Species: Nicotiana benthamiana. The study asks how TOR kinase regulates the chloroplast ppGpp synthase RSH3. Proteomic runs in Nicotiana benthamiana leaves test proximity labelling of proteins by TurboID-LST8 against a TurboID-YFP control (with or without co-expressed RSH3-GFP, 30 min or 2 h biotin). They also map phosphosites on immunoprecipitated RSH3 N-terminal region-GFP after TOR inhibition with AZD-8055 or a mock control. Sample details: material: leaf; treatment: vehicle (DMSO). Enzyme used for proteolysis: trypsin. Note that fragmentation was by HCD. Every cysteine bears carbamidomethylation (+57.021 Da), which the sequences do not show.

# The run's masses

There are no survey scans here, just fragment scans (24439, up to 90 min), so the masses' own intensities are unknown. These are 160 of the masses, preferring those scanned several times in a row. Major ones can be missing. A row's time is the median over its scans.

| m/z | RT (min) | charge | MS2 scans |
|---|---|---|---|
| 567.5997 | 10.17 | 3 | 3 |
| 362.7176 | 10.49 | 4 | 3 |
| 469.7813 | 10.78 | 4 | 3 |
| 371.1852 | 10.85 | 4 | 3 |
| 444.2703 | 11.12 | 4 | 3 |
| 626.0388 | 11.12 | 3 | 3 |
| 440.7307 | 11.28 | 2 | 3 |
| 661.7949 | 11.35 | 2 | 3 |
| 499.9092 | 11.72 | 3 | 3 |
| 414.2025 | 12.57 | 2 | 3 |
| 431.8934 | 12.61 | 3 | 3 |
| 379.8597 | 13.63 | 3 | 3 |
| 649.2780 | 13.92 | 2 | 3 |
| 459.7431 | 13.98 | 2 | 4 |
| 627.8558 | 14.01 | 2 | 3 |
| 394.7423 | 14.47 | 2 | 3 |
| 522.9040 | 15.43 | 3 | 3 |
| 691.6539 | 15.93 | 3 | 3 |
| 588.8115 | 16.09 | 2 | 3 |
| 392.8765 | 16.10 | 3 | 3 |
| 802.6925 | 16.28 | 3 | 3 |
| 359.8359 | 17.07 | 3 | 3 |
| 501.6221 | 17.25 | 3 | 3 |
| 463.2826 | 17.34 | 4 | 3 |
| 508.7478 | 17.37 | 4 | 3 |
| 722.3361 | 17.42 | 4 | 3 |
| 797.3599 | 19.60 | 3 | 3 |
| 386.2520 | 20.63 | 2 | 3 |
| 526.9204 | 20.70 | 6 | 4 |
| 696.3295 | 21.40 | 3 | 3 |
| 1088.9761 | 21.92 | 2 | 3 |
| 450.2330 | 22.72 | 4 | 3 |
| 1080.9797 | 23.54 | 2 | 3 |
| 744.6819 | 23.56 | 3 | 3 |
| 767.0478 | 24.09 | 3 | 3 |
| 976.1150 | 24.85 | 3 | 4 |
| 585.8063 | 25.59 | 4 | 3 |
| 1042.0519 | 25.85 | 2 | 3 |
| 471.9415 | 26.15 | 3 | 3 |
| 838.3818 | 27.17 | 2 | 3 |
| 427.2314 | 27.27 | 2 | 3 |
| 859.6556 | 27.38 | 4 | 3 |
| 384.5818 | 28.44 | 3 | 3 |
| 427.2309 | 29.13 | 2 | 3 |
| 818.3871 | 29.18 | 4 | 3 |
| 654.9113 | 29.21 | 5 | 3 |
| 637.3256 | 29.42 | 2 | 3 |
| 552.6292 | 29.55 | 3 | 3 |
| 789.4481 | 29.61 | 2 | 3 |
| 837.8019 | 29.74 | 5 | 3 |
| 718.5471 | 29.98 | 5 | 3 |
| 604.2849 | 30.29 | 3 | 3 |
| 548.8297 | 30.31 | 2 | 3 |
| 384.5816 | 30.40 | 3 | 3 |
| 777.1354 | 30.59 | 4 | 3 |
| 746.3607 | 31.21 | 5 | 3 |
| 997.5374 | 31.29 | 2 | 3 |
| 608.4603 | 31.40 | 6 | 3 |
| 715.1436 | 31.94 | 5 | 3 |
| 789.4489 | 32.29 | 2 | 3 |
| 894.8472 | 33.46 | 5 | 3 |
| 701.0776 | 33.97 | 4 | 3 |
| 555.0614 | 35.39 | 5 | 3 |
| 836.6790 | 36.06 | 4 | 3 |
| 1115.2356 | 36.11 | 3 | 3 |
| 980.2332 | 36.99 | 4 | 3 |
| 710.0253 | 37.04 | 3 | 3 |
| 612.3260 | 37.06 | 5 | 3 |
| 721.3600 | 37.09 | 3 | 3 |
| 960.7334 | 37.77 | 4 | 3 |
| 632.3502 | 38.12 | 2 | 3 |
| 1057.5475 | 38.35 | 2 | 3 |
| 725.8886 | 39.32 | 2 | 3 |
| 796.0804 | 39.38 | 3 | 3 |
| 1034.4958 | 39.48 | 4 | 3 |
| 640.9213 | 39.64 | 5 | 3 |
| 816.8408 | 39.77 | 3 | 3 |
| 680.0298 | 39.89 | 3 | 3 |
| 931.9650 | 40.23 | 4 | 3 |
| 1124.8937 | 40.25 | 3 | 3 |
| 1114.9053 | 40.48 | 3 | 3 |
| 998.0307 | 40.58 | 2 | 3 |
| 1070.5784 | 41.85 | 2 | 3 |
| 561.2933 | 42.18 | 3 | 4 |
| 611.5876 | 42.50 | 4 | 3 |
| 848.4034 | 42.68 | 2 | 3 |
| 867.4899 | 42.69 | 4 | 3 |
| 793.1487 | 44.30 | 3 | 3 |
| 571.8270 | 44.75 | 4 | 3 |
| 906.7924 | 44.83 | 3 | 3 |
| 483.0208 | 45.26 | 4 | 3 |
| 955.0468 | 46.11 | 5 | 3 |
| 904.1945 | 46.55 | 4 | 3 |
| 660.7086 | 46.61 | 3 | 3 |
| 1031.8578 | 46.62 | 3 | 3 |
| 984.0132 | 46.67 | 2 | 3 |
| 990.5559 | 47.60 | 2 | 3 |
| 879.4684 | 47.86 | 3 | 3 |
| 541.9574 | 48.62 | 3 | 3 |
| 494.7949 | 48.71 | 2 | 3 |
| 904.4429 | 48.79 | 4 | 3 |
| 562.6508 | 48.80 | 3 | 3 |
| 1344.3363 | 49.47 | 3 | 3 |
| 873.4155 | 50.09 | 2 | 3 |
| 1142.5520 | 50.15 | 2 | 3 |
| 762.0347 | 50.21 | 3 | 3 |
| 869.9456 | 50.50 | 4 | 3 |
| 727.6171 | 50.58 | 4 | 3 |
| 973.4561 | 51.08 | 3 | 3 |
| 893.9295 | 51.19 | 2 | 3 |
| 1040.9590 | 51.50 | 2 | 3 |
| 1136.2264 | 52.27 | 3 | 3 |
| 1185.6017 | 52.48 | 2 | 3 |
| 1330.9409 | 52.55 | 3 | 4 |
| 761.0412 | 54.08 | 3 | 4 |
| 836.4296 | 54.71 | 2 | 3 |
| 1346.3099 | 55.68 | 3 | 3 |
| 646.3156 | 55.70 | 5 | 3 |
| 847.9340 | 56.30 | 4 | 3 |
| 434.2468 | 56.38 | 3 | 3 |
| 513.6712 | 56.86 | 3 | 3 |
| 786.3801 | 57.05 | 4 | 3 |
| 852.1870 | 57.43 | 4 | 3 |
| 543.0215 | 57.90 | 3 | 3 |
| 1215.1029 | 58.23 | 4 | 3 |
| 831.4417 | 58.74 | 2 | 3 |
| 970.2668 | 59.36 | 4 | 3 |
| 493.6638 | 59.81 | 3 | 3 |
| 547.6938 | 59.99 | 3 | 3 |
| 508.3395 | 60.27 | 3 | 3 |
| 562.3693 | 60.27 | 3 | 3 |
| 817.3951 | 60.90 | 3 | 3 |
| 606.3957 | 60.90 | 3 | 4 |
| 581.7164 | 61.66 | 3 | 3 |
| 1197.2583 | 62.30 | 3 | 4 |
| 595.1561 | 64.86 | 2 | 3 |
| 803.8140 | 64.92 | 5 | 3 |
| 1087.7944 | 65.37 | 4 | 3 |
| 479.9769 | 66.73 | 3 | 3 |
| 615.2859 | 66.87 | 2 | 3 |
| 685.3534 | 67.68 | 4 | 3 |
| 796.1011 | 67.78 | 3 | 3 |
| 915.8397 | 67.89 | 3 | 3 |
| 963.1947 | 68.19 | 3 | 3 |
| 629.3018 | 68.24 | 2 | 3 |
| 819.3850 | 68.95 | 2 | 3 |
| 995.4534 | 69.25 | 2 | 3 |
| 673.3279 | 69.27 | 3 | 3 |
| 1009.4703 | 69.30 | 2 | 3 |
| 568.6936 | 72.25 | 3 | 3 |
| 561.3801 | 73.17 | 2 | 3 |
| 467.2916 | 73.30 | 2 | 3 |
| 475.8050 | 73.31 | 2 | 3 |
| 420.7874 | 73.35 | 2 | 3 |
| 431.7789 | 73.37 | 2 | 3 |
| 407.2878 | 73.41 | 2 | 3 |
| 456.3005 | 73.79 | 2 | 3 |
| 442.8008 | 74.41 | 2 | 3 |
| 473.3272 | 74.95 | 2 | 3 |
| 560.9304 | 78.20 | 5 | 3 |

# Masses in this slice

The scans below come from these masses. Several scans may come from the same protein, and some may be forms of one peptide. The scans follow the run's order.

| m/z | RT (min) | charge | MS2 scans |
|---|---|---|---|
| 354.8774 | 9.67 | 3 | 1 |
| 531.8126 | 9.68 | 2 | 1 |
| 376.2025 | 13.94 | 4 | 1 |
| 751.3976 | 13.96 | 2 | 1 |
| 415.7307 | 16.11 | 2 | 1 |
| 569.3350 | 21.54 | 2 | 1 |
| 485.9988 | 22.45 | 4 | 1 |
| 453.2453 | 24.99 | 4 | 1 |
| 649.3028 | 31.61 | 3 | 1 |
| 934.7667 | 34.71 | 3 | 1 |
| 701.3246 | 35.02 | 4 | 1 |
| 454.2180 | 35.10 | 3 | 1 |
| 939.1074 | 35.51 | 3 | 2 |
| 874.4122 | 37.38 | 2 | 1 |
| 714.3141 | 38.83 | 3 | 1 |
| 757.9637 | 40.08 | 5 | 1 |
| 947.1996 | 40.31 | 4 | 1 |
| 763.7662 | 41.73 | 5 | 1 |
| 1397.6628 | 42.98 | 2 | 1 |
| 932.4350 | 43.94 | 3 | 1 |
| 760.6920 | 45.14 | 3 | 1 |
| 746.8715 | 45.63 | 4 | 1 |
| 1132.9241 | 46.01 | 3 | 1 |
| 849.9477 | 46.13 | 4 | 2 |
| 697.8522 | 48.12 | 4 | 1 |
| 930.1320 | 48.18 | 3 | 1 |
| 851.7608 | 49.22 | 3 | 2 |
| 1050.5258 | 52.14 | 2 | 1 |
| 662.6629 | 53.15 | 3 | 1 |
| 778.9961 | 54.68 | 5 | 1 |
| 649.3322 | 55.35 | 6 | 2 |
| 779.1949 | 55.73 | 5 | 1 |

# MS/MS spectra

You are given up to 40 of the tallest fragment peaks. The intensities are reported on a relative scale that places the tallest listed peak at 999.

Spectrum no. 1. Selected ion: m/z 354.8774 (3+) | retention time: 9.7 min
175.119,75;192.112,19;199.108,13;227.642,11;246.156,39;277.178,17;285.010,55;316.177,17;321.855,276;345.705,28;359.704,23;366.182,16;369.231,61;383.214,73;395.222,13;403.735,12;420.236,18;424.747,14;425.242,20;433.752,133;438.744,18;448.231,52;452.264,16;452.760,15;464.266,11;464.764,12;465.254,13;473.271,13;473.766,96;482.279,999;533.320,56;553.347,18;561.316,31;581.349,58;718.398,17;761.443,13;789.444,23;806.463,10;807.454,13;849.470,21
Best match: VPERVVHAR
Estimated probability: 99%
Interpreted peaks: y1 (175.12) | y3²⁺ (192.11) | y2 (246.16) | y8³⁺ (321.86) | y6²⁺ (369.23) | y3 (383.21) | y7-H2O²⁺ (424.75) | y7-NH3²⁺ (425.24) | y7²⁺ (433.75) | b4-H2O (464.27) | y8-H2O²⁺ (473.27) | y8-NH3²⁺ (473.77) | b4 (482.28) | a5 (553.35) | b5 (581.35) | internal PERVVH (718.40) | y7-NH3 (849.47)

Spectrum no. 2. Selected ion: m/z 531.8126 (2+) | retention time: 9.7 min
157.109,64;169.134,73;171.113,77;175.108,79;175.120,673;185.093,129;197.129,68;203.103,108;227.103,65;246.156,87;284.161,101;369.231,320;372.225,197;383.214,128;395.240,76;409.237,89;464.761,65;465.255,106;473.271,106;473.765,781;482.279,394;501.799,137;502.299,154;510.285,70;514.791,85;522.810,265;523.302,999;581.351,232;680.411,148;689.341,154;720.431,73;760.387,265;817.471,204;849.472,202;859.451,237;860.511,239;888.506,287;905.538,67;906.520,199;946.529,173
Same neutral mass as scan 1, at another charge and at about the same time. The peaks in common include scan 1's b4, y1, y2, y3 and y6²⁺.
Best match: VPERVVHAR
Estimated probability: 99%
Interpreted peaks: y1-H2O (157.11) | a2 (169.13) | y1 (175.12) | b2 (197.13) | internal PE (227.10) | y2 (246.16) | y6²⁺ (369.23) | y3 (383.21) | b7²⁺ (409.24) | y8-H2O²⁺ (473.27) | y8-NH3²⁺ (473.77) | b4 (482.28) | precursor-H2O²⁺ (522.81) | precursor-NH3²⁺ (523.30) | b6 (680.41) | y6-NH3 (720.43) | b7 (817.47) | y7-NH3 (849.47) | a8 (860.51) | b8 (888.51) | y8-NH3 (946.53)

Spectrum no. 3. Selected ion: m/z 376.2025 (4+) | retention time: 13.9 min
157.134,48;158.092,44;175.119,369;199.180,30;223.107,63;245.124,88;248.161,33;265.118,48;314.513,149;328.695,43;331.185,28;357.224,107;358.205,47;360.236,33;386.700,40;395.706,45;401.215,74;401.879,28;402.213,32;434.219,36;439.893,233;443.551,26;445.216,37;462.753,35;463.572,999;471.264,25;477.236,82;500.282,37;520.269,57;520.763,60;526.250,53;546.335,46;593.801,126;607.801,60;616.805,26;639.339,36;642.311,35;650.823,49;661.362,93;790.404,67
Best match: LANFDRERVPER
Estimated probability: 99%
Interpreted peaks: a2 (157.13) | y1-NH3 (158.09) | y1 (175.12) | y7³⁺ (314.51) | y5²⁺ (328.70) | y3 (401.22) | y9³⁺ (401.88) | y9³⁺ iso1 (402.21) | y10³⁺ (439.89) | y7-NH3²⁺ (462.75) | y11³⁺ (463.57) | y7²⁺ (471.26) | y4 (500.28) | y8-NH3²⁺ (520.27) | y9-NH3²⁺ (593.80) | y10-NH3²⁺ (650.82)

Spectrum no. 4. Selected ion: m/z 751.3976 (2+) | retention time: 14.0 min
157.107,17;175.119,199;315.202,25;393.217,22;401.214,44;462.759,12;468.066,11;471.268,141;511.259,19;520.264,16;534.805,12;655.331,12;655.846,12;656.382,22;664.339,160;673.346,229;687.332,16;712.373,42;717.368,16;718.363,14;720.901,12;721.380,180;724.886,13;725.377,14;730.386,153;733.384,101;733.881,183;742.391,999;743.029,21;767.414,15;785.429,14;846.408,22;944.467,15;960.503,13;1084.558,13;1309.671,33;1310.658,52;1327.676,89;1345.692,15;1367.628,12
Same neutral mass as scan 3, at another charge and at about the same time. Recurring here: scan 3's y1, y3 and y7²⁺.
Best match: LANFDRERVPER
Estimated probability: 90%
Interpreted peaks: y1-H2O (157.11) | y1 (175.12) | y6²⁺ (393.22) | y3 (401.21) | y7²⁺ (471.27) | y8-NH3²⁺ (520.26) | b11-H2O²⁺ (655.33) | y5 (656.38) | b11²⁺ (664.34) | b6 (717.37) | precursor-H2O²⁺ (742.39) | y6-H2O (767.41) | y6 (785.43) | b7 (846.41) | b9-NH3 (1084.56) | b11-H2O (1309.67) | b11-NH3 (1310.66) | b11 (1327.68)

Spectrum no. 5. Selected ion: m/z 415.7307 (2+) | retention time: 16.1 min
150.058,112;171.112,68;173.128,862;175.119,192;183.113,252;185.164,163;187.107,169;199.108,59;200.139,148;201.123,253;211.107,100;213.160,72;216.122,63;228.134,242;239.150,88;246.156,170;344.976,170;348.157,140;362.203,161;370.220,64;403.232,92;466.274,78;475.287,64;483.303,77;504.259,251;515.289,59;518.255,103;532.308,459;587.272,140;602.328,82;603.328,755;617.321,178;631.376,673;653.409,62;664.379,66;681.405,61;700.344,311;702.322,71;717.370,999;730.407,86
Best match: LNVRPTM
Estimated probability: 99%
Interpreted peaks: y1 (150.06) | internal PT-CO (171.11) | internal PT (199.11) | a2 (200.14) | b2-NH3 (211.11) | b2 (228.13) | y3 (348.16) | internal NVR (370.22) | b4-NH3 (466.27) | b4 (483.30) | y4 (504.26) | y5 (603.33) | a6 (653.41) | b6-NH3 (664.38) | b6 (681.41) | y6-NH3 (700.34) | y6 (717.37)

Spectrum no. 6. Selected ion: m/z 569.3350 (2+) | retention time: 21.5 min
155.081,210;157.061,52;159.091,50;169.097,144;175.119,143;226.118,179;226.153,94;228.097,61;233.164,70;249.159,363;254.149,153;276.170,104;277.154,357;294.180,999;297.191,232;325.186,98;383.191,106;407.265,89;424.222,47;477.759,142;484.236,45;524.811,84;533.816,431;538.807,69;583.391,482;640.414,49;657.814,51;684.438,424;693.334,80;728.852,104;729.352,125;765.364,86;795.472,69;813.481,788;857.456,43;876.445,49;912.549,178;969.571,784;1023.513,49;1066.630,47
Best match: APGVQ[Deamidated]TPVIVR
Estimated probability: 99%
Interpreted peaks: internal PG (155.08) | b2 (169.10) | y1 (175.12) | b3 (226.12) | internal PGV (254.15) | a4 (297.19) | b4 (325.19) | internal PGVQ[Deamidated] (383.19) | internal PGVQ[Deamidated]T (484.24) | y10-H2O²⁺ (524.81) | y10²⁺ (533.82) | y5 (583.39) | y6 (684.44) | y7-H2O (795.47) | y7 (813.48) | y8 (912.55) | y9 (969.57) | y10 (1066.63)

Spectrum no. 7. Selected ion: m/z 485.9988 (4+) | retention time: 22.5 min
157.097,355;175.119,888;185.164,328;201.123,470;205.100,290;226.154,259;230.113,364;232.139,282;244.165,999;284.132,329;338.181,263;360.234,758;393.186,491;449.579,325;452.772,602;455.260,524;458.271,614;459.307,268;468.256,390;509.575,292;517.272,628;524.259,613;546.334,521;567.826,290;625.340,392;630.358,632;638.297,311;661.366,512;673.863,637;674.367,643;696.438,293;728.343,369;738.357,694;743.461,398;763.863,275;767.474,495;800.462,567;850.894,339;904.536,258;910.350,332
Best match: DGM[Oxidation]KFPDMVHALKPNPK
Estimated probability: 99%
Interpreted peaks: y2-H2O (226.15) | y2 (244.17) | y12³⁺ (449.58) | y8²⁺ (452.77) | y4 (455.26) | y10²⁺ (567.83) | y11²⁺ (625.34) | y12²⁺ (673.86) | y12²⁺ iso1 (674.37) | y6 (696.44) | y7 (767.47) | y8 (904.54)

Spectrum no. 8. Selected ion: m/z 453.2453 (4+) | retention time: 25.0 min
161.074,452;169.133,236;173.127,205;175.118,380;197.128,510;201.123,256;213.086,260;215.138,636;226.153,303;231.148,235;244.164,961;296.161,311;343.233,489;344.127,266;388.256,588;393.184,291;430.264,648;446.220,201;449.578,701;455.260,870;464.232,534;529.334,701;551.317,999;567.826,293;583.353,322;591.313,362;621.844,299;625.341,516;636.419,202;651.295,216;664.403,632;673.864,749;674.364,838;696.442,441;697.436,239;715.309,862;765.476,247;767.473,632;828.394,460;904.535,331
Against scan 7, this peptide measures about 131.01 Da lighter. Recurring here: scan 7's y4, y6, y7, y8, y10²⁺, y11²⁺, y12²⁺ and y12³⁺.
Best match: GMKFPDMVHALKPNPK
Estimated probability: 99%
Interpreted peaks: a2 (161.07) | y2-H2O (226.15) | y2 (244.16) | internal PDM (344.13) | b4-H2O (446.22) | y12³⁺ (449.58) | y4 (455.26) | b4 (464.23) | y10²⁺ (567.83) | y5 (583.35) | y11²⁺ (625.34) | internal PDMVHA (651.30) | y12²⁺ (673.86) | y12²⁺ iso1 (674.36) | y6 (696.44) | y7 (767.47) | y8 (904.54)

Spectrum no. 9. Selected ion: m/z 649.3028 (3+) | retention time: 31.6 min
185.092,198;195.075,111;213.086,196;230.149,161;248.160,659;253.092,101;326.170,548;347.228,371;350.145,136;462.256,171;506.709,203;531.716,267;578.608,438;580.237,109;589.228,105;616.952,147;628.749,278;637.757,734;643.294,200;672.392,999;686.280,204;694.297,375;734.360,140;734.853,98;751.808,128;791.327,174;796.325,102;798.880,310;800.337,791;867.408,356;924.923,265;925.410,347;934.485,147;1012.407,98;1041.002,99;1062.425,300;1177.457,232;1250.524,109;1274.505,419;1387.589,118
Best match: PDHEDRFDFDPLDVTK
Estimated probability: 99%
Interpreted peaks: a2 (185.09) | b2-H2O (195.08) | b2 (213.09) | y2-H2O (230.15) | y2 (248.16) | internal DH (253.09) | internal DPL (326.17) | y3 (347.23) | b3 (350.15) | y4 (462.26) | b8²⁺ (506.71) | y14³⁺ (578.61) | b9²⁺ (580.24) | y15³⁺ (616.95) | b10-H2O²⁺ (628.75) | b10²⁺ (637.76) | precursor-H2O³⁺ (643.29) | y6 (672.39) | b11²⁺ (686.28) | y12²⁺ (734.36) | b13-H2O²⁺ (791.33) | y13²⁺ (798.88) | b13²⁺ (800.34) | y14²⁺ (867.41) | y15²⁺ (924.92) | y8 (934.49) | b8 (1012.41) | b10 (1274.51)

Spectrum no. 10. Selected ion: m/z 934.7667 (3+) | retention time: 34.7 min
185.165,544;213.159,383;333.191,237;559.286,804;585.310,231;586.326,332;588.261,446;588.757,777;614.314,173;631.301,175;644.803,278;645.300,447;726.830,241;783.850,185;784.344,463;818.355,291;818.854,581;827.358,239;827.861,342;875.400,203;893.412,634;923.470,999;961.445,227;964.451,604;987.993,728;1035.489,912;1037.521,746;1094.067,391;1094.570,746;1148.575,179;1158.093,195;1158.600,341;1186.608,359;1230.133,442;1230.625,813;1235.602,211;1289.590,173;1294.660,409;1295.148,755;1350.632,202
Best match: VGGAN[Deamidated]HSHATQDLYDSIAAGNYPEWK
Estimated probability: 45%
Other possibilities: VGGANHSHATQ[Deamidated]DLYDSIAAGNYPEWK - 35%
Too few site-determining ions to place the modification firmly.
Interpreted peaks for the leading candidate: y2 (333.19) | y4 (559.29) | b12²⁺ (588.76) | b13²⁺ (645.30) | b14²⁺ (726.83) | b15²⁺ (784.34) | b16-H2O²⁺ (818.85) | b16²⁺ (827.86) | y7-H2O (875.40) | y7 (893.41) | y8 (964.45) | y9 (1035.49) | y10 (1148.58) | y11 (1235.60) | b13 (1289.59) | y12 (1350.63)

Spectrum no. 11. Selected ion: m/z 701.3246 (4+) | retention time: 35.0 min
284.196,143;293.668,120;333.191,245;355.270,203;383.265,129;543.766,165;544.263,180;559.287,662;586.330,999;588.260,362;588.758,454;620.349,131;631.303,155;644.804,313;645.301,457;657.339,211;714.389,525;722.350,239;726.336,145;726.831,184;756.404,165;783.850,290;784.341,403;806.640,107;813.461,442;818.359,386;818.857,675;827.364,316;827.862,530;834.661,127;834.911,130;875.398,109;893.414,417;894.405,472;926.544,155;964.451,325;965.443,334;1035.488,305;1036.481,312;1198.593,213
Best match: VGGANHSHATQDLYDSIAAGNYPEWK at M+1
Estimated probability: 35%
Other possibilities: VGGAN[Deamidated]HSHATQDLYDSIAAGNYPEWK - 20%; VGGANHSHATQ[Deamidated]DLYDSIAAGNYPEWK - 20%
Interpreted peaks for the leading candidate: y2 (333.19) | y4 (559.29) | b12²⁺ (588.26) | b12²⁺ iso1 (588.76) | b13²⁺ (644.80) | b13²⁺ iso1 (645.30) | y5 (722.35) | b14²⁺ (726.34) | b15²⁺ (783.85) | b16-H2O²⁺ (818.36) | b16-NH3²⁺ (818.86) | b16²⁺ (827.36) | b16²⁺ iso1 (827.86) | y7-H2O (875.40) | y7 (893.41) | y8 (964.45) | y9 (1035.49)

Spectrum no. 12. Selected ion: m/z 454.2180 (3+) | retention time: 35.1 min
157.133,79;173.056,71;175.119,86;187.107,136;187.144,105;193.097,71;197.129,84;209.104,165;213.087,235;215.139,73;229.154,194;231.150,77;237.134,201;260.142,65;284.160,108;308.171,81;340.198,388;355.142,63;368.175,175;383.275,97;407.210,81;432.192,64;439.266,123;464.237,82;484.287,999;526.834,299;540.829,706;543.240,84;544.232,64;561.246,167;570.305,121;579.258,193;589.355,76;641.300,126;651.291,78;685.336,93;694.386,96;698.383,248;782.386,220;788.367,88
Best match: DGMKFPDMVHAL
Estimated probability: 99%
Interpreted peaks: b2 (173.06) | internal VHA (308.17) | y3 (340.20) | internal MVH (368.18) | internal MKF (407.21) | b4 (432.19) | y4 (439.27) | b5-H2O (561.25) | y5 (570.31) | b5 (579.26) | internal PDMVHA (651.29) | y6 (685.34) | y7 (782.39)

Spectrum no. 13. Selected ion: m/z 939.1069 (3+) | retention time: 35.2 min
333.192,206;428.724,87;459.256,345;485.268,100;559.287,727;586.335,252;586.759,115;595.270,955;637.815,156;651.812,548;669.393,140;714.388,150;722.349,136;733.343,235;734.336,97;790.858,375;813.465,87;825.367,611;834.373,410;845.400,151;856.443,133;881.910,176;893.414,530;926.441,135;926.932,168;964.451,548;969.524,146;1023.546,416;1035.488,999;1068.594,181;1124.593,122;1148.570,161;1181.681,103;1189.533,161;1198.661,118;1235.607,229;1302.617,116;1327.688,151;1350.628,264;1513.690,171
Best match: IGGANHSHATQDLYDSIAAGNYPEWK
Estimated probability: 90%
Interpreted peaks: y2 (333.19) | y4 (559.29) | b12-NH3²⁺ (586.76) | b12²⁺ (595.27) | b13²⁺ (651.81) | y5 (722.35) | b14²⁺ (733.34) | b15²⁺ (790.86) | b16-H2O²⁺ (825.37) | b16²⁺ (834.37) | b9 (845.40) | b17-H2O²⁺ (881.91) | y7 (893.41) | b18²⁺ (926.44) | y8 (964.45) | y9 (1035.49) | y10 (1148.57) | b12 (1189.53) | y11 (1235.61) | b13 (1302.62) | y12 (1350.63) | y13 (1513.69)

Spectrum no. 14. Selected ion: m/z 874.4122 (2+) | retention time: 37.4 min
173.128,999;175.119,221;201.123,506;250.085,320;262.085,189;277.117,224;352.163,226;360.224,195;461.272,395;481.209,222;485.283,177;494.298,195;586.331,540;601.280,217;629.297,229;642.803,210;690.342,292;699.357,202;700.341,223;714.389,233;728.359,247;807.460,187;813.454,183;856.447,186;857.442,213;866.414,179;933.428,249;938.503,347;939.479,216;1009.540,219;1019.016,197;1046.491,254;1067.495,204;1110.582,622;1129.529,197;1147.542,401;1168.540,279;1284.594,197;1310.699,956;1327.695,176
Best match: GFFEVTHDITHLTCA
Estimated probability: 99%
Interpreted peaks: y2 (250.09) | b3 (352.16) | b4 (481.21) | y5 (601.28) | b11²⁺ (642.80) | b12-H2O²⁺ (690.34) | b12²⁺ (699.36) | b9 (1046.49) | y9 (1067.50) | b10-H2O (1129.53) | b10 (1147.54) | y10 (1168.54) | b11 (1284.59)

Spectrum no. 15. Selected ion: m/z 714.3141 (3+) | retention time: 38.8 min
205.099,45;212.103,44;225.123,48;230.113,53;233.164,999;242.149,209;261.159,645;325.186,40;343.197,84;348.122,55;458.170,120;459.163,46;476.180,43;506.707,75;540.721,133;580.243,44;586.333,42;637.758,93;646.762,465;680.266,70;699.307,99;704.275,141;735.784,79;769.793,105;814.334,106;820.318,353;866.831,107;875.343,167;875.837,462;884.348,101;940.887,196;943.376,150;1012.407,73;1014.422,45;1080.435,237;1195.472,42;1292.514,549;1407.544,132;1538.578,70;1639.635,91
Best match: LFIQTMDPDHEDRFDFD
Estimated probability: 99%
Interpreted peaks: internal QT-H2O (212.10) | internal QT (230.11) | a2 (233.16) | internal IQ (242.15) | b2 (261.16) | internal IQT-H2O (325.19) | internal IQT (343.20) | internal TMD (348.12) | internal QTMD (476.18) | y8²⁺ (540.72) | y10-H2O²⁺ (637.76) | y10²⁺ (646.76) | y5 (699.31) | y11²⁺ (704.28) | y12²⁺ (769.79) | y6 (814.33) | y13²⁺ (820.32) | y14-H2O²⁺ (875.34) | y14-NH3²⁺ (875.84) | y14²⁺ (884.35) | y15²⁺ (940.89) | y7 (943.38) | y16²⁺ (1014.42) | y8 (1080.44) | y9 (1195.47) | y10 (1292.51) | y11 (1407.54) | y12 (1538.58) | y13 (1639.64)

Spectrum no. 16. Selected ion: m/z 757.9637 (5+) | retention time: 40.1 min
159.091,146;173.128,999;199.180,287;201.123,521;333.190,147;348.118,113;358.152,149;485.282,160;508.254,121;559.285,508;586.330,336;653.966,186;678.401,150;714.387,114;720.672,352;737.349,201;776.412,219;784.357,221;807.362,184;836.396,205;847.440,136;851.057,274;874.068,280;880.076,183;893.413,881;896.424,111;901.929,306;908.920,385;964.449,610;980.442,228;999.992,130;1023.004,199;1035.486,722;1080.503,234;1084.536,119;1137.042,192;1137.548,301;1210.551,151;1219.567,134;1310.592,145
Best match: SLLEDEAARVGGANHSHATQDLYDSIAAGNYPEWK
Estimated probability: 90%
Interpreted peaks: imm(W) (159.09) | a2 (173.13) | b2 (201.12) | y2 (333.19) | y4 (559.29) | b21³⁺ (720.67) | y6 (836.40) | b24³⁺ (851.06) | b25³⁺ (880.08) | y7 (893.41) | y8 (964.45) | y9 (1035.49) | b21²⁺ (1080.50) | b22²⁺ (1137.04) | b22²⁺ iso1 (1137.55) | b25-H2O²⁺ (1310.59)

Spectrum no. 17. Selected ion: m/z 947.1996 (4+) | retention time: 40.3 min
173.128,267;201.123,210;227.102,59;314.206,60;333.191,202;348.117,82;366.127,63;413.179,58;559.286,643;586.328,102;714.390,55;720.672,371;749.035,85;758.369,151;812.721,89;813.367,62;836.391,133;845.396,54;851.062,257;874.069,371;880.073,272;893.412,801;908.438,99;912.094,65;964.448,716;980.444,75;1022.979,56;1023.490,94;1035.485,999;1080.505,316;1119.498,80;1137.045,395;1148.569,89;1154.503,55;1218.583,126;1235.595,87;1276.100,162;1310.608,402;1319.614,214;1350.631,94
The same neutral mass as scan 16, at another charge and at about the same time. The peaks in common include scan 16's b24³⁺, b25³⁺, y2, y4, y6, y7, y8 and y9.
Best match: SLLEDEAARVGGANHSHATQDLYDSIAAGNYPEWK
Estimated probability: 90%
Interpreted peaks: a2 (173.13) | b2 (201.12) | internal PE (227.10) | b3 (314.21) | y2 (333.19) | internal YDS-H2O (348.12) | internal YDS (366.13) | internal PEW (413.18) | y4 (559.29) | b21³⁺ (720.67) | b23³⁺ (812.72) | y6 (836.39) | b24³⁺ (851.06) | b25³⁺ (880.07) | y7 (893.41) | b18²⁺ (908.44) | y8 (964.45) | y9 (1035.49) | b21²⁺ (1080.51) | b22²⁺ (1137.05) | y10 (1148.57) | b23²⁺ (1218.58) | y11 (1235.60) | b24²⁺ (1276.10) | b25-H2O²⁺ (1310.61) | b25²⁺ (1319.61) | y12 (1350.63)

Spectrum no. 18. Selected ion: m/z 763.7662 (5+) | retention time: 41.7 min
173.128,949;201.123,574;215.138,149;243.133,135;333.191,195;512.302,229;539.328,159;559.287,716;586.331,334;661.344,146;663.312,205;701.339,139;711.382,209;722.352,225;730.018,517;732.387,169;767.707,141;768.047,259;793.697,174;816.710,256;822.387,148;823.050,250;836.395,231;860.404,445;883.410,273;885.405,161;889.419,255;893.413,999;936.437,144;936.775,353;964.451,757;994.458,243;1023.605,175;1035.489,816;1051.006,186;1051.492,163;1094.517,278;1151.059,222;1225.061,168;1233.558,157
Best match: SLLEEEAARIGGANHSHATQDLYDSIAAGNYPEWK at M+1
Estimated probability: 90%
Interpreted peaks: a2 (173.13) | b2 (201.12) | internal LE-CO (215.14) | internal LE (243.13) | y2 (333.19) | y4 (559.29) | b6 (701.34) | y5 (722.35) | b21³⁺ (730.02) | b22³⁺ (767.71) | b22³⁺ iso1 (768.05) | y6 (836.40) | b24³⁺ (860.40) | b25³⁺ (889.42) | y7 (893.41) | y8 (964.45) | y9 (1035.49) | b21²⁺ (1094.52) | b22²⁺ (1151.06)

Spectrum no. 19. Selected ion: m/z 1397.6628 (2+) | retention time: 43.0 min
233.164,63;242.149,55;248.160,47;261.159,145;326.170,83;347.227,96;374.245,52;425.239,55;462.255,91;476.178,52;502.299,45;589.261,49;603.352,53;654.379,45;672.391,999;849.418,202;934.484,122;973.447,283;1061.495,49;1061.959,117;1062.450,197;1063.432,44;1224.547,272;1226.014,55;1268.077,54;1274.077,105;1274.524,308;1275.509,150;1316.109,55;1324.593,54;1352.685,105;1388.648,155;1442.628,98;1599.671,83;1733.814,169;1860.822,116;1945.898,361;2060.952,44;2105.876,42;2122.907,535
Compared with scan 15, this peptide measures about 653.39 Da heavier. The peaks in common include scan 15's b2. Moved by the same mass, divided by the ion's charge: that scan's y5 to 1352.69 (y11 here), y8 to 1733.81 (y14 here), y10 to 1945.90 (y16 here), y10²⁺ to 973.45 (y16²⁺ here).
Best match: LFIQTMDPDHEDRFDFDPLDVTK
Estimated probability: 90%
Interpreted peaks: a2 (233.16) | internal IQ (242.15) | y2 (248.16) | b2 (261.16) | internal DPL (326.17) | y3 (347.23) | b3 (374.25) | internal PLDV (425.24) | y4 (462.26) | internal QTMD (476.18) | b4 (502.30) | b5 (603.35) | y6-H2O (654.38) | y6 (672.39) | b7 (849.42) | y8 (934.48) | y16²⁺ (973.45) | b9 (1061.50) | b17²⁺ (1061.96) | b20²⁺ (1224.55) | b21²⁺ (1274.08) | b22²⁺ (1324.59) | y11 (1352.69) | precursor-H2O²⁺ (1388.65) | b12 (1442.63) | y14 (1733.81) | b15 (1860.82) | y16 (1945.90) | b17-NH3 (2105.88) | b17 (2122.91)

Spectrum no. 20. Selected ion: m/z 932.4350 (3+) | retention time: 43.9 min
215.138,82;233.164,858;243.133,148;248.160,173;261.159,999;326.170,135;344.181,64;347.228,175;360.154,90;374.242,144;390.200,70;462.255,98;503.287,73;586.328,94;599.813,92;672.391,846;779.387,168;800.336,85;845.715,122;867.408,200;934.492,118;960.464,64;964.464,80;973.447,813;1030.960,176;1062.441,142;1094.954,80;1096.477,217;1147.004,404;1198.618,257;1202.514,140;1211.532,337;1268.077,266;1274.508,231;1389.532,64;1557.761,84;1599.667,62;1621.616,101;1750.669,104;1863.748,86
Relative to scan 19, this peptide measures about 0.97 Da heavier. Shared peaks include scan 19's b2, b3, y2, y3, y4, y6, y8 and y16²⁺.
Best match: LFIQ[Deamidated]TMDPDHEDRFDFDPLDVTK
Estimated probability: 99%
Interpreted peaks: internal IQ[Deamidated]-CO (215.14) | a2 (233.16) | internal IQ[Deamidated] (243.13) | y2 (248.16) | b2 (261.16) | internal DPL (326.17) | internal IQ[Deamidated]T (344.18) | y3 (347.23) | internal FDP (360.15) | b3 (374.24) | internal FIQ[Deamidated] (390.20) | y4 (462.26) | b4 (503.29) | y6 (672.39) | y21³⁺ (845.72) | y14²⁺ (867.41) | y8 (934.49) | y16²⁺ (973.45) | y17²⁺ (1030.96) | y18²⁺ (1096.48) | y19²⁺ (1147.00) | y20-H2O²⁺ (1202.51) | y20²⁺ (1211.53) | y21²⁺ (1268.08)

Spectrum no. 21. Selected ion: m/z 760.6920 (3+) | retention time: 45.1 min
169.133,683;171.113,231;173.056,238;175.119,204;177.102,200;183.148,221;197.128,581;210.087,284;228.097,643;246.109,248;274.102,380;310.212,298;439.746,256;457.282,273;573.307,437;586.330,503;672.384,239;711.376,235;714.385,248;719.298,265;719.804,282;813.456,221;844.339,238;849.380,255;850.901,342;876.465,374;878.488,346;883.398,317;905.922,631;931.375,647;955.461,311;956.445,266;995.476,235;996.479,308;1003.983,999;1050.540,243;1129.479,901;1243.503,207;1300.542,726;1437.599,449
Best match: unidentified

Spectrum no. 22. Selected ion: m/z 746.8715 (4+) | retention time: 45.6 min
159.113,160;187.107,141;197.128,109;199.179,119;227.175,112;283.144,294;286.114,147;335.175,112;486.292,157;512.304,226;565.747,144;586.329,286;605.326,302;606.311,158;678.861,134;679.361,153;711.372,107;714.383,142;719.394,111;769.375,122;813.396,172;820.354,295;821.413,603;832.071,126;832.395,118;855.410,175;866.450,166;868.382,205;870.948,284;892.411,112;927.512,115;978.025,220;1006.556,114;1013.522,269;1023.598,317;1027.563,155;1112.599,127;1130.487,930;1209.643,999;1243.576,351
Best match: FYTREGNFDLVGNNFPVFFIRDGMK at M+1
Estimated probability: 99%
Interpreted peaks: internal PV (197.13) | a2 (283.14) | internal GNN (286.11) | y3 (335.18) | b9²⁺ (565.75) | y10²⁺ (605.33) | y5 (606.31) | y11²⁺ (678.86) | y11²⁺ iso1 (679.36) | y6 (719.39) | y14²⁺ (821.41) | y7 (866.45) | y15²⁺ (870.95) | y8 (1013.52) | y9 (1112.60) | b9 (1130.49) | y10 (1209.64) | b10 (1243.58)

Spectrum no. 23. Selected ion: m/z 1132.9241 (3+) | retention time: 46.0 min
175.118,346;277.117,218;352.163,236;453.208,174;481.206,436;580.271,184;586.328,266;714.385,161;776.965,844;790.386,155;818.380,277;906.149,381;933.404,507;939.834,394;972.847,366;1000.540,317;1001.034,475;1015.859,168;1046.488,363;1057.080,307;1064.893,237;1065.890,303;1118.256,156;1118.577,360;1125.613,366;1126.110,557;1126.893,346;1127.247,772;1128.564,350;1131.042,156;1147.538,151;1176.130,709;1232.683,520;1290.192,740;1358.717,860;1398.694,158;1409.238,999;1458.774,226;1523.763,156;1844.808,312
Relative to scan 14, the neutral mass is about 1648.94 Da heavier. Recurring here: scan 14's b3, b4, b9 and b10.
Best match: GFFEVTHDITHLTCADFLRAPGVQTPVIVR
Estimated probability: 90%
Interpreted peaks: y1 (175.12) | internal FE (277.12) | b3 (352.16) | a4 (453.21) | b4 (481.21) | b5 (580.27) | y14²⁺ (776.97) | a7 (790.39) | b7 (818.38) | b8 (933.40) | y18²⁺ (1000.54) | y18²⁺ iso1 (1001.03) | y27³⁺ (1015.86) | b9 (1046.49) | y19²⁺ (1057.08) | y28³⁺ (1064.89) | y20²⁺ (1125.61) | y20²⁺ iso1 (1126.11) | precursor-NH3³⁺ (1127.25) | b19²⁺ (1131.04) | b10 (1147.54) | y21²⁺ (1176.13) | y22²⁺ (1232.68) | y23²⁺ (1290.19) | y24²⁺ (1358.72) | y25²⁺ (1409.24) | y26²⁺ (1458.77) | b16 (1844.81)

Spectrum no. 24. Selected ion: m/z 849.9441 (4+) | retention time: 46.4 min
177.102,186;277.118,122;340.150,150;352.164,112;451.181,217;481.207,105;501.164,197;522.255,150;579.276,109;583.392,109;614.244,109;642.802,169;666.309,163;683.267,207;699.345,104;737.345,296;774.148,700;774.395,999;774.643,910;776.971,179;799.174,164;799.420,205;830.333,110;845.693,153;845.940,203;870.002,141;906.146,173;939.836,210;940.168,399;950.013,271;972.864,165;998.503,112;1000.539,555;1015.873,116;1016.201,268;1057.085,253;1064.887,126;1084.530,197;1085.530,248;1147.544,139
Same neutral mass as scan 23, in a different charge state and at about the same time. The peaks in common include that scan's b3, b4, b10, y14²⁺, y18²⁺, y19²⁺, y27³⁺ and y28³⁺.
Best match: GFFEVTHDITHLTCADFLRAPGVQTPVIVR
Estimated probability: 90%
Interpreted peaks: a2 (177.10) | b3 (352.16) | b4 (481.21) | y5 (583.39) | b11²⁺ (642.80) | b12²⁺ (699.35) | y14²⁺ (776.97) | precursor-NH3⁴⁺ (845.69) | precursor-NH3⁴⁺ iso1 (845.94) | y16²⁺ (870.00) | y24³⁺ (906.15) | y25³⁺ (939.84) | y25³⁺ iso1 (940.17) | y17²⁺ (950.01) | y26³⁺ (972.86) | y18²⁺ (1000.54) | y27³⁺ (1015.87) | y27³⁺ iso1 (1016.20) | y19²⁺ (1057.09) | y28³⁺ (1064.89) | b10 (1147.54)

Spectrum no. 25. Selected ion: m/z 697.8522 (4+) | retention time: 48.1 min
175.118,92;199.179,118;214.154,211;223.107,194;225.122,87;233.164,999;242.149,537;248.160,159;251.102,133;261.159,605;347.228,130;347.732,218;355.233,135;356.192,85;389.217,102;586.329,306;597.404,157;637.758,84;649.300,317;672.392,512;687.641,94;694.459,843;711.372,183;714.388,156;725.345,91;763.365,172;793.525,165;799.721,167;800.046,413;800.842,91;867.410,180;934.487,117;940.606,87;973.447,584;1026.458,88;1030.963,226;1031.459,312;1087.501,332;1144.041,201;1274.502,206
Against scan 9, this peptide measures about 842.49 Da heavier. Recurring here: scan 9's y2, y3, y6, y8 and y14²⁺.
Best match: LFIQIIDPDHEDRFDFDPLDVTK
Estimated probability: 90%
Interpreted peaks: internal IQ-CO (214.15) | a2 (233.16) | internal IQ (242.15) | y2 (248.16) | b2 (261.16) | y3 (347.23) | internal IQI (355.23) | internal FIQ (389.22) | y16³⁺ (649.30) | y6 (672.39) | y17³⁺ (687.64) | y18³⁺ (725.35) | y14²⁺ (867.41) | y8 (934.49) | y16²⁺ (973.45) | y17²⁺ (1030.96) | y17²⁺ iso1 (1031.46) | y18²⁺ (1087.50) | y19²⁺ (1144.04)

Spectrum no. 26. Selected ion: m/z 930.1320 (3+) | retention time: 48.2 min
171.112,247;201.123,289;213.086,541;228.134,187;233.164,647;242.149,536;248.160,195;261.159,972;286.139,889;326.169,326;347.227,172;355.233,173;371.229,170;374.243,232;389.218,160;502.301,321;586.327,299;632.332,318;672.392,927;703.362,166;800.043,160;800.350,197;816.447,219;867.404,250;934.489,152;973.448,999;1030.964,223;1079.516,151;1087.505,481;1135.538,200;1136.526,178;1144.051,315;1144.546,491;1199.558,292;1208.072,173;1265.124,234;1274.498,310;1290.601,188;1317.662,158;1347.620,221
Same neutral mass as scan 25, at another charge and at about the same time. Recurring here: that scan's y3, y6, y8, y14²⁺, y16²⁺, y17²⁺, y18²⁺ and y19²⁺.
Best match: LFIQIIDPDHEDRFDFDPLDVTK
Estimated probability: 99%
Interpreted peaks: internal VT (201.12) | internal DP (213.09) | a2 (233.16) | internal IQ (242.15) | y2 (248.16) | b2 (261.16) | internal IDP (326.17) | y3 (347.23) | internal IQI (355.23) | b3 (374.24) | internal FIQ (389.22) | b4 (502.30) | y6 (672.39) | y14²⁺ (867.40) | y8 (934.49) | y16²⁺ (973.45) | y17²⁺ (1030.96) | y18²⁺ (1087.51) | y19-NH3²⁺ (1135.54) | y19²⁺ (1144.05) | y19²⁺ iso1 (1144.55) | y20-NH3²⁺ (1199.56) | y20²⁺ (1208.07)

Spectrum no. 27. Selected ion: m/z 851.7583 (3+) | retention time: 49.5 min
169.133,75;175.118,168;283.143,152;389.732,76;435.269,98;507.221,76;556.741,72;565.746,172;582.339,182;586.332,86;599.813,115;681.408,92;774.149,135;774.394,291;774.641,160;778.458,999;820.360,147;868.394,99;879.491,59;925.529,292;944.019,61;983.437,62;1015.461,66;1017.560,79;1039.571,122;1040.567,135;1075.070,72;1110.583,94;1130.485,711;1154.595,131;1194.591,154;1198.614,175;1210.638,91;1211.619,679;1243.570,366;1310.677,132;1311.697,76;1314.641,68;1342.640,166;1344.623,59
Best match: FYTREGNFDLVGN[Deamidated]NFPVFFIR
Estimated probability: 65%
Other possibilities: FYTREGNFDLVGNN[Deamidated]FPVFFIR - 30%
Too few site-determining ions to place the modification firmly.
Interpreted peaks for the leading candidate: y1 (175.12) | a2 (283.14) | y6²⁺ (389.73) | y3 (435.27) | b9-H2O²⁺ (556.74) | b9²⁺ (565.75) | y4 (582.34) | y5 (681.41) | y6 (778.46) | b7 (868.39) | y7 (925.53) | b8 (1015.46) | y8 (1039.57) | y8 iso1 (1040.57) | b9 (1130.49) | y9 (1154.60) | y10-NH3 (1194.59) | y10 (1211.62) | b10 (1243.57) | y11 (1310.68) | a11 (1314.64) | b11 (1342.64)

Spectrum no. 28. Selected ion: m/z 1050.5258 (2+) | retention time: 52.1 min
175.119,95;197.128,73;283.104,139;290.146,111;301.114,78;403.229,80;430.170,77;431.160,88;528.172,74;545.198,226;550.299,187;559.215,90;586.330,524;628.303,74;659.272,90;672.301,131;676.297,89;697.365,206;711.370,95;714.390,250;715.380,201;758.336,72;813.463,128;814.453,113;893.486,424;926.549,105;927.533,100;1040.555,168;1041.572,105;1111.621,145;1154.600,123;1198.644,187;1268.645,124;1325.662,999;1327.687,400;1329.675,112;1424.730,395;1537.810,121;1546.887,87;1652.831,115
Best match: EGNFDLVGNNFPVFFIRD
Estimated probability: 90%
Interpreted peaks: internal PV (197.13) | b3-H2O (283.10) | y2 (290.15) | b3 (301.11) | y3 (403.23) | b4-H2O (430.17) | b4-NH3 (431.16) | b5-H2O (545.20) | y4 (550.30) | b6-NH3 (659.27) | b6 (676.30) | y5 (697.37) | b7-NH3 (758.34) | y7 (893.49) | y8 (1040.56) | y9 (1154.60) | y10 (1268.65) | y11 (1325.66) | y12 (1424.73) | y13 (1537.81) | y14 (1652.83)

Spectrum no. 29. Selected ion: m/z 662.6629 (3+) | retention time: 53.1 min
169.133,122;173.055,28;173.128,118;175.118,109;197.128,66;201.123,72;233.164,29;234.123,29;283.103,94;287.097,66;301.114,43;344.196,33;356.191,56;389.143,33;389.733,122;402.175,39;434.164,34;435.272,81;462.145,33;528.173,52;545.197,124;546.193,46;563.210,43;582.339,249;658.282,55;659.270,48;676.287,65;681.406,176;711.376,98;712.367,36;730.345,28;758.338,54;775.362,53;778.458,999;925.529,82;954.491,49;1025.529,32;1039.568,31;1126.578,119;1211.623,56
Best match: EGNFDLVGN[Deamidated]NFPVFFIR
Estimated probability: 85%
Other possibilities: EGNFDLVGNN[Deamidated]FPVFFIR - 10%
Too few site-determining ions to place the modification firmly.
Interpreted peaks for the leading candidate: internal PV-CO (169.13) | internal GN[Deamidated] (173.06) | y1 (175.12) | internal PV (197.13) | b3-H2O (283.10) | internal GN[Deamidated]N (287.10) | b3 (301.11) | internal FPV (344.20) | y6²⁺ (389.73) | internal GNFD (434.16) | y3 (435.27) | b5-H2O (545.20) | b5 (563.21) | y4 (582.34) | b6-H2O (658.28) | b6-NH3 (659.27) | b6 (676.29) | y5 (681.41) | b7-NH3 (758.34) | b7 (775.36) | y6 (778.46) | y7 (925.53) | y8 (1039.57) | y10 (1211.62)

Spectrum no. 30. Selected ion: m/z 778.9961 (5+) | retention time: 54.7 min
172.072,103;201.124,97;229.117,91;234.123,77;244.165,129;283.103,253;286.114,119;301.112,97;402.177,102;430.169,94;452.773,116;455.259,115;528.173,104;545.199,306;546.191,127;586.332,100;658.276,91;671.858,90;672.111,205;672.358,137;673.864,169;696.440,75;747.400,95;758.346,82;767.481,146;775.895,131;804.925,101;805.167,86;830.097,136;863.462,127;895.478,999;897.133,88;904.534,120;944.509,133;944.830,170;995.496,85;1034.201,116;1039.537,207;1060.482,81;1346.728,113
Compared with scan 8, this peptide measures about 2080.99 Da heavier. Shared peaks include scan 8's y2, y4, y6, y7, y8 and y12²⁺.
Best match: EGNFDLVGNNFPVFFIRDGMKFPDMVHALKPNPK
Estimated probability: 90%
Interpreted peaks: internal GN (172.07) | internal DL-CO (201.12) | internal DL (229.12) | y2 (244.17) | b3-H2O (283.10) | internal GNN (286.11) | b3 (301.11) | b4-H2O (430.17) | y8²⁺ (452.77) | y4 (455.26) | b5-H2O (545.20) | b5-NH3 (546.19) | b6-H2O (658.28) | y12²⁺ (673.86) | y6 (696.44) | y13²⁺ (747.40) | b7-NH3 (758.35) | y7 (767.48) | y21³⁺ (830.10) | y23³⁺ (895.48) | y8 (904.53) | y24³⁺ (944.51) | y27³⁺ (1039.54) | b10 (1060.48) | y12 (1346.73)

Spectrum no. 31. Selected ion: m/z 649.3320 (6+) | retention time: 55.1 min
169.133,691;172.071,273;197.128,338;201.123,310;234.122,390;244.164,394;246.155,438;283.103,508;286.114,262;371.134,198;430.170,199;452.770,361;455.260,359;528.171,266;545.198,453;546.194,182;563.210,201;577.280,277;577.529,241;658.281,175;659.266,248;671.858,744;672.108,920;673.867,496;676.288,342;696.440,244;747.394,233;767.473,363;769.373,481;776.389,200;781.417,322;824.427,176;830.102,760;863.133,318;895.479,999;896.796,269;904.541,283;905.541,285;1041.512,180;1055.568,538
Same neutral mass as scan 30, in a different charge state and at about the same time. Shared peaks include that scan's y6, y7, y8, y8²⁺, y12²⁺, y13²⁺, y21³⁺ and y23³⁺.
Best match: EGNFDLVGNNFPVFFIRDGMKFPDMVHALKPNPK
Estimated probability: 90%
Interpreted peaks: internal PV-CO (169.13) | internal GN (172.07) | internal PV (197.13) | y2 (244.16) | b3-H2O (283.10) | internal GNN (286.11) | b4-H2O (430.17) | y8²⁺ (452.77) | y4 (455.26) | b5-H2O (545.20) | b5 (563.21) | b6-H2O (658.28) | b6-NH3 (659.27) | y12²⁺ (673.87) | b6 (676.29) | y6 (696.44) | y13²⁺ (747.39) | y7 (767.47) | y21³⁺ (830.10) | y22³⁺ (863.13) | y23³⁺ (895.48) | y8 (904.54) | y8 iso1 (905.54) | b18²⁺ (1041.51)

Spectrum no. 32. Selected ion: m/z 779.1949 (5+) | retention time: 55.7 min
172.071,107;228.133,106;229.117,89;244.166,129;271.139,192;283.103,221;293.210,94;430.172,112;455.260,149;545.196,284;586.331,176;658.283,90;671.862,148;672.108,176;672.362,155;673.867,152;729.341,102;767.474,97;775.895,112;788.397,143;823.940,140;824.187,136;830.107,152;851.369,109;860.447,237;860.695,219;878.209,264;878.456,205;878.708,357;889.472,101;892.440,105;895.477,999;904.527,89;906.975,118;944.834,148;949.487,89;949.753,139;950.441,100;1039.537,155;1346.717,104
Best match: EGNFDLVGNN[Deamidated]FPVFFIRDGMKFPDMVHALKPNPK
Estimated probability: 15%
Other possibilities: EGNFDLVGNNFPVFFIRDGMKFPDMVHALKPNPK at M+1 - 10%; EGNFDLVGN[Deamidated]NFPVFFIRDGMKFPDMVHALKPNPK - 10%
Interpreted peaks for the leading candidate: y4²⁺ (228.13) | y2 (244.17) | internal VGN (271.14) | b3-H2O (283.10) | b4-H2O (430.17) | y4 (455.26) | b5-H2O (545.20) | b6-H2O (658.28) | y12²⁺ (673.87) | y7 (767.47) | y21³⁺ (830.11) | y23³⁺ (895.48) | y8 (904.53) | y12 (1346.72)

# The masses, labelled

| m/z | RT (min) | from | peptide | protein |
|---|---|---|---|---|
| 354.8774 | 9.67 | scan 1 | VPERVVHAR | cat1 |
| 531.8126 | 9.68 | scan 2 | VPERVVHAR | cat1 |
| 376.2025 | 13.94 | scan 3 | LANFDRERVPER | cat1 |
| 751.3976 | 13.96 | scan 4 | LANFDRERVPER | cat1 |
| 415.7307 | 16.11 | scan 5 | LNVRPTM | a variant or close relative of cat1 |
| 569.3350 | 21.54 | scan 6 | APGVQ[Deamidated]TPVIVR | cat1 |
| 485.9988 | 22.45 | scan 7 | DGM[Oxidation]KFPDMVHALKPNPK | cat1 |
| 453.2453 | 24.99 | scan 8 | GMKFPDMVHALKPNPK | cat1 |
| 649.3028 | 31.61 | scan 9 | PDHEDRFDFDPLDVTK | cat1 |
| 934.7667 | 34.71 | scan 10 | VGGAN[Deamidated]HSHATQDLYDSIAAGNYPEWK (only a guess) | a variant or close relative of cat1, if the peptide is right |
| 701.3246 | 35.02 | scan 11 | VGGANHSHATQDLYDSIAAGNYPEWK at M+1 (only a guess) | a variant or close relative of cat1, if the peptide is right |
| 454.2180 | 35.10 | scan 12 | DGMKFPDMVHAL | cat1 |
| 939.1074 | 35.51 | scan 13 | IGGANHSHATQDLYDSIAAGNYPEWK | cat1 |
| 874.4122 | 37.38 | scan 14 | GFFEVTHDITHLTCA | cat1 |
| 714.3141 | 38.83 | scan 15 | LFIQTMDPDHEDRFDFD | cat1 |
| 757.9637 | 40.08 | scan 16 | SLLEDEAARVGGANHSHATQDLYDSIAAGNYPEWK | a variant or close relative of cat1 |
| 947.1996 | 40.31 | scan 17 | SLLEDEAARVGGANHSHATQDLYDSIAAGNYPEWK | a variant or close relative of cat1 |
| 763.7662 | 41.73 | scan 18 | SLLEEEAARIGGANHSHATQDLYDSIAAGNYPEWK at M+1 | cat1 |
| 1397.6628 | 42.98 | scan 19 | LFIQTMDPDHEDRFDFDPLDVTK | cat1 |
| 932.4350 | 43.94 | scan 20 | LFIQ[Deamidated]TMDPDHEDRFDFDPLDVTK | cat1 |
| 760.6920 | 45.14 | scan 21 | unknown | - |
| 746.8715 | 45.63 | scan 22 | FYTREGNFDLVGNNFPVFFIRDGMK at M+1 | cat1 |
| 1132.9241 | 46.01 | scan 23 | GFFEVTHDITHLTCADFLRAPGVQTPVIVR | cat1 |
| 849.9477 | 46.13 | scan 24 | GFFEVTHDITHLTCADFLRAPGVQTPVIVR | cat1 |
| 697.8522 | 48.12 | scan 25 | LFIQIIDPDHEDRFDFDPLDVTK | a variant or close relative of cat1 |
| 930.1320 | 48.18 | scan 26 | LFIQIIDPDHEDRFDFDPLDVTK | a variant or close relative of cat1 |
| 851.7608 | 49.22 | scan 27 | FYTREGNFDLVGN[Deamidated]NFPVFFIR (site uncertain) | cat1 |
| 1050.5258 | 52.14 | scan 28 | EGNFDLVGNNFPVFFIRD | cat1 |
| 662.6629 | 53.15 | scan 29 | EGNFDLVGN[Deamidated]NFPVFFIR (site uncertain) | cat1 |
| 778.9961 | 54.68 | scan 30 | EGNFDLVGNNFPVFFIRDGMKFPDMVHALKPNPK | cat1 |
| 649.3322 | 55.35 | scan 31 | EGNFDLVGNNFPVFFIRDGMKFPDMVHALKPNPK | cat1 |
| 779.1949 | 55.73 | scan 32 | EGNFDLVGNN[Deamidated]FPVFFIRDGMKFPDMVHALKPNPK (only a guess) | cat1, if the peptide is right |

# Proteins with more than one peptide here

- Scans 1, 2, 3, 4, 5, 6, 7, 8, 9, 12, 13, 14, 15, 16, 17, 18, 19, 20, 22, 23, 24, 25, 26, 27, 28, 29, 30 and 31: 21 peptides of Catalase (cat1, L0SS91, Nicotiana tabacum) or of its close relatives. Scans 10, 11 and 32 may belong here too.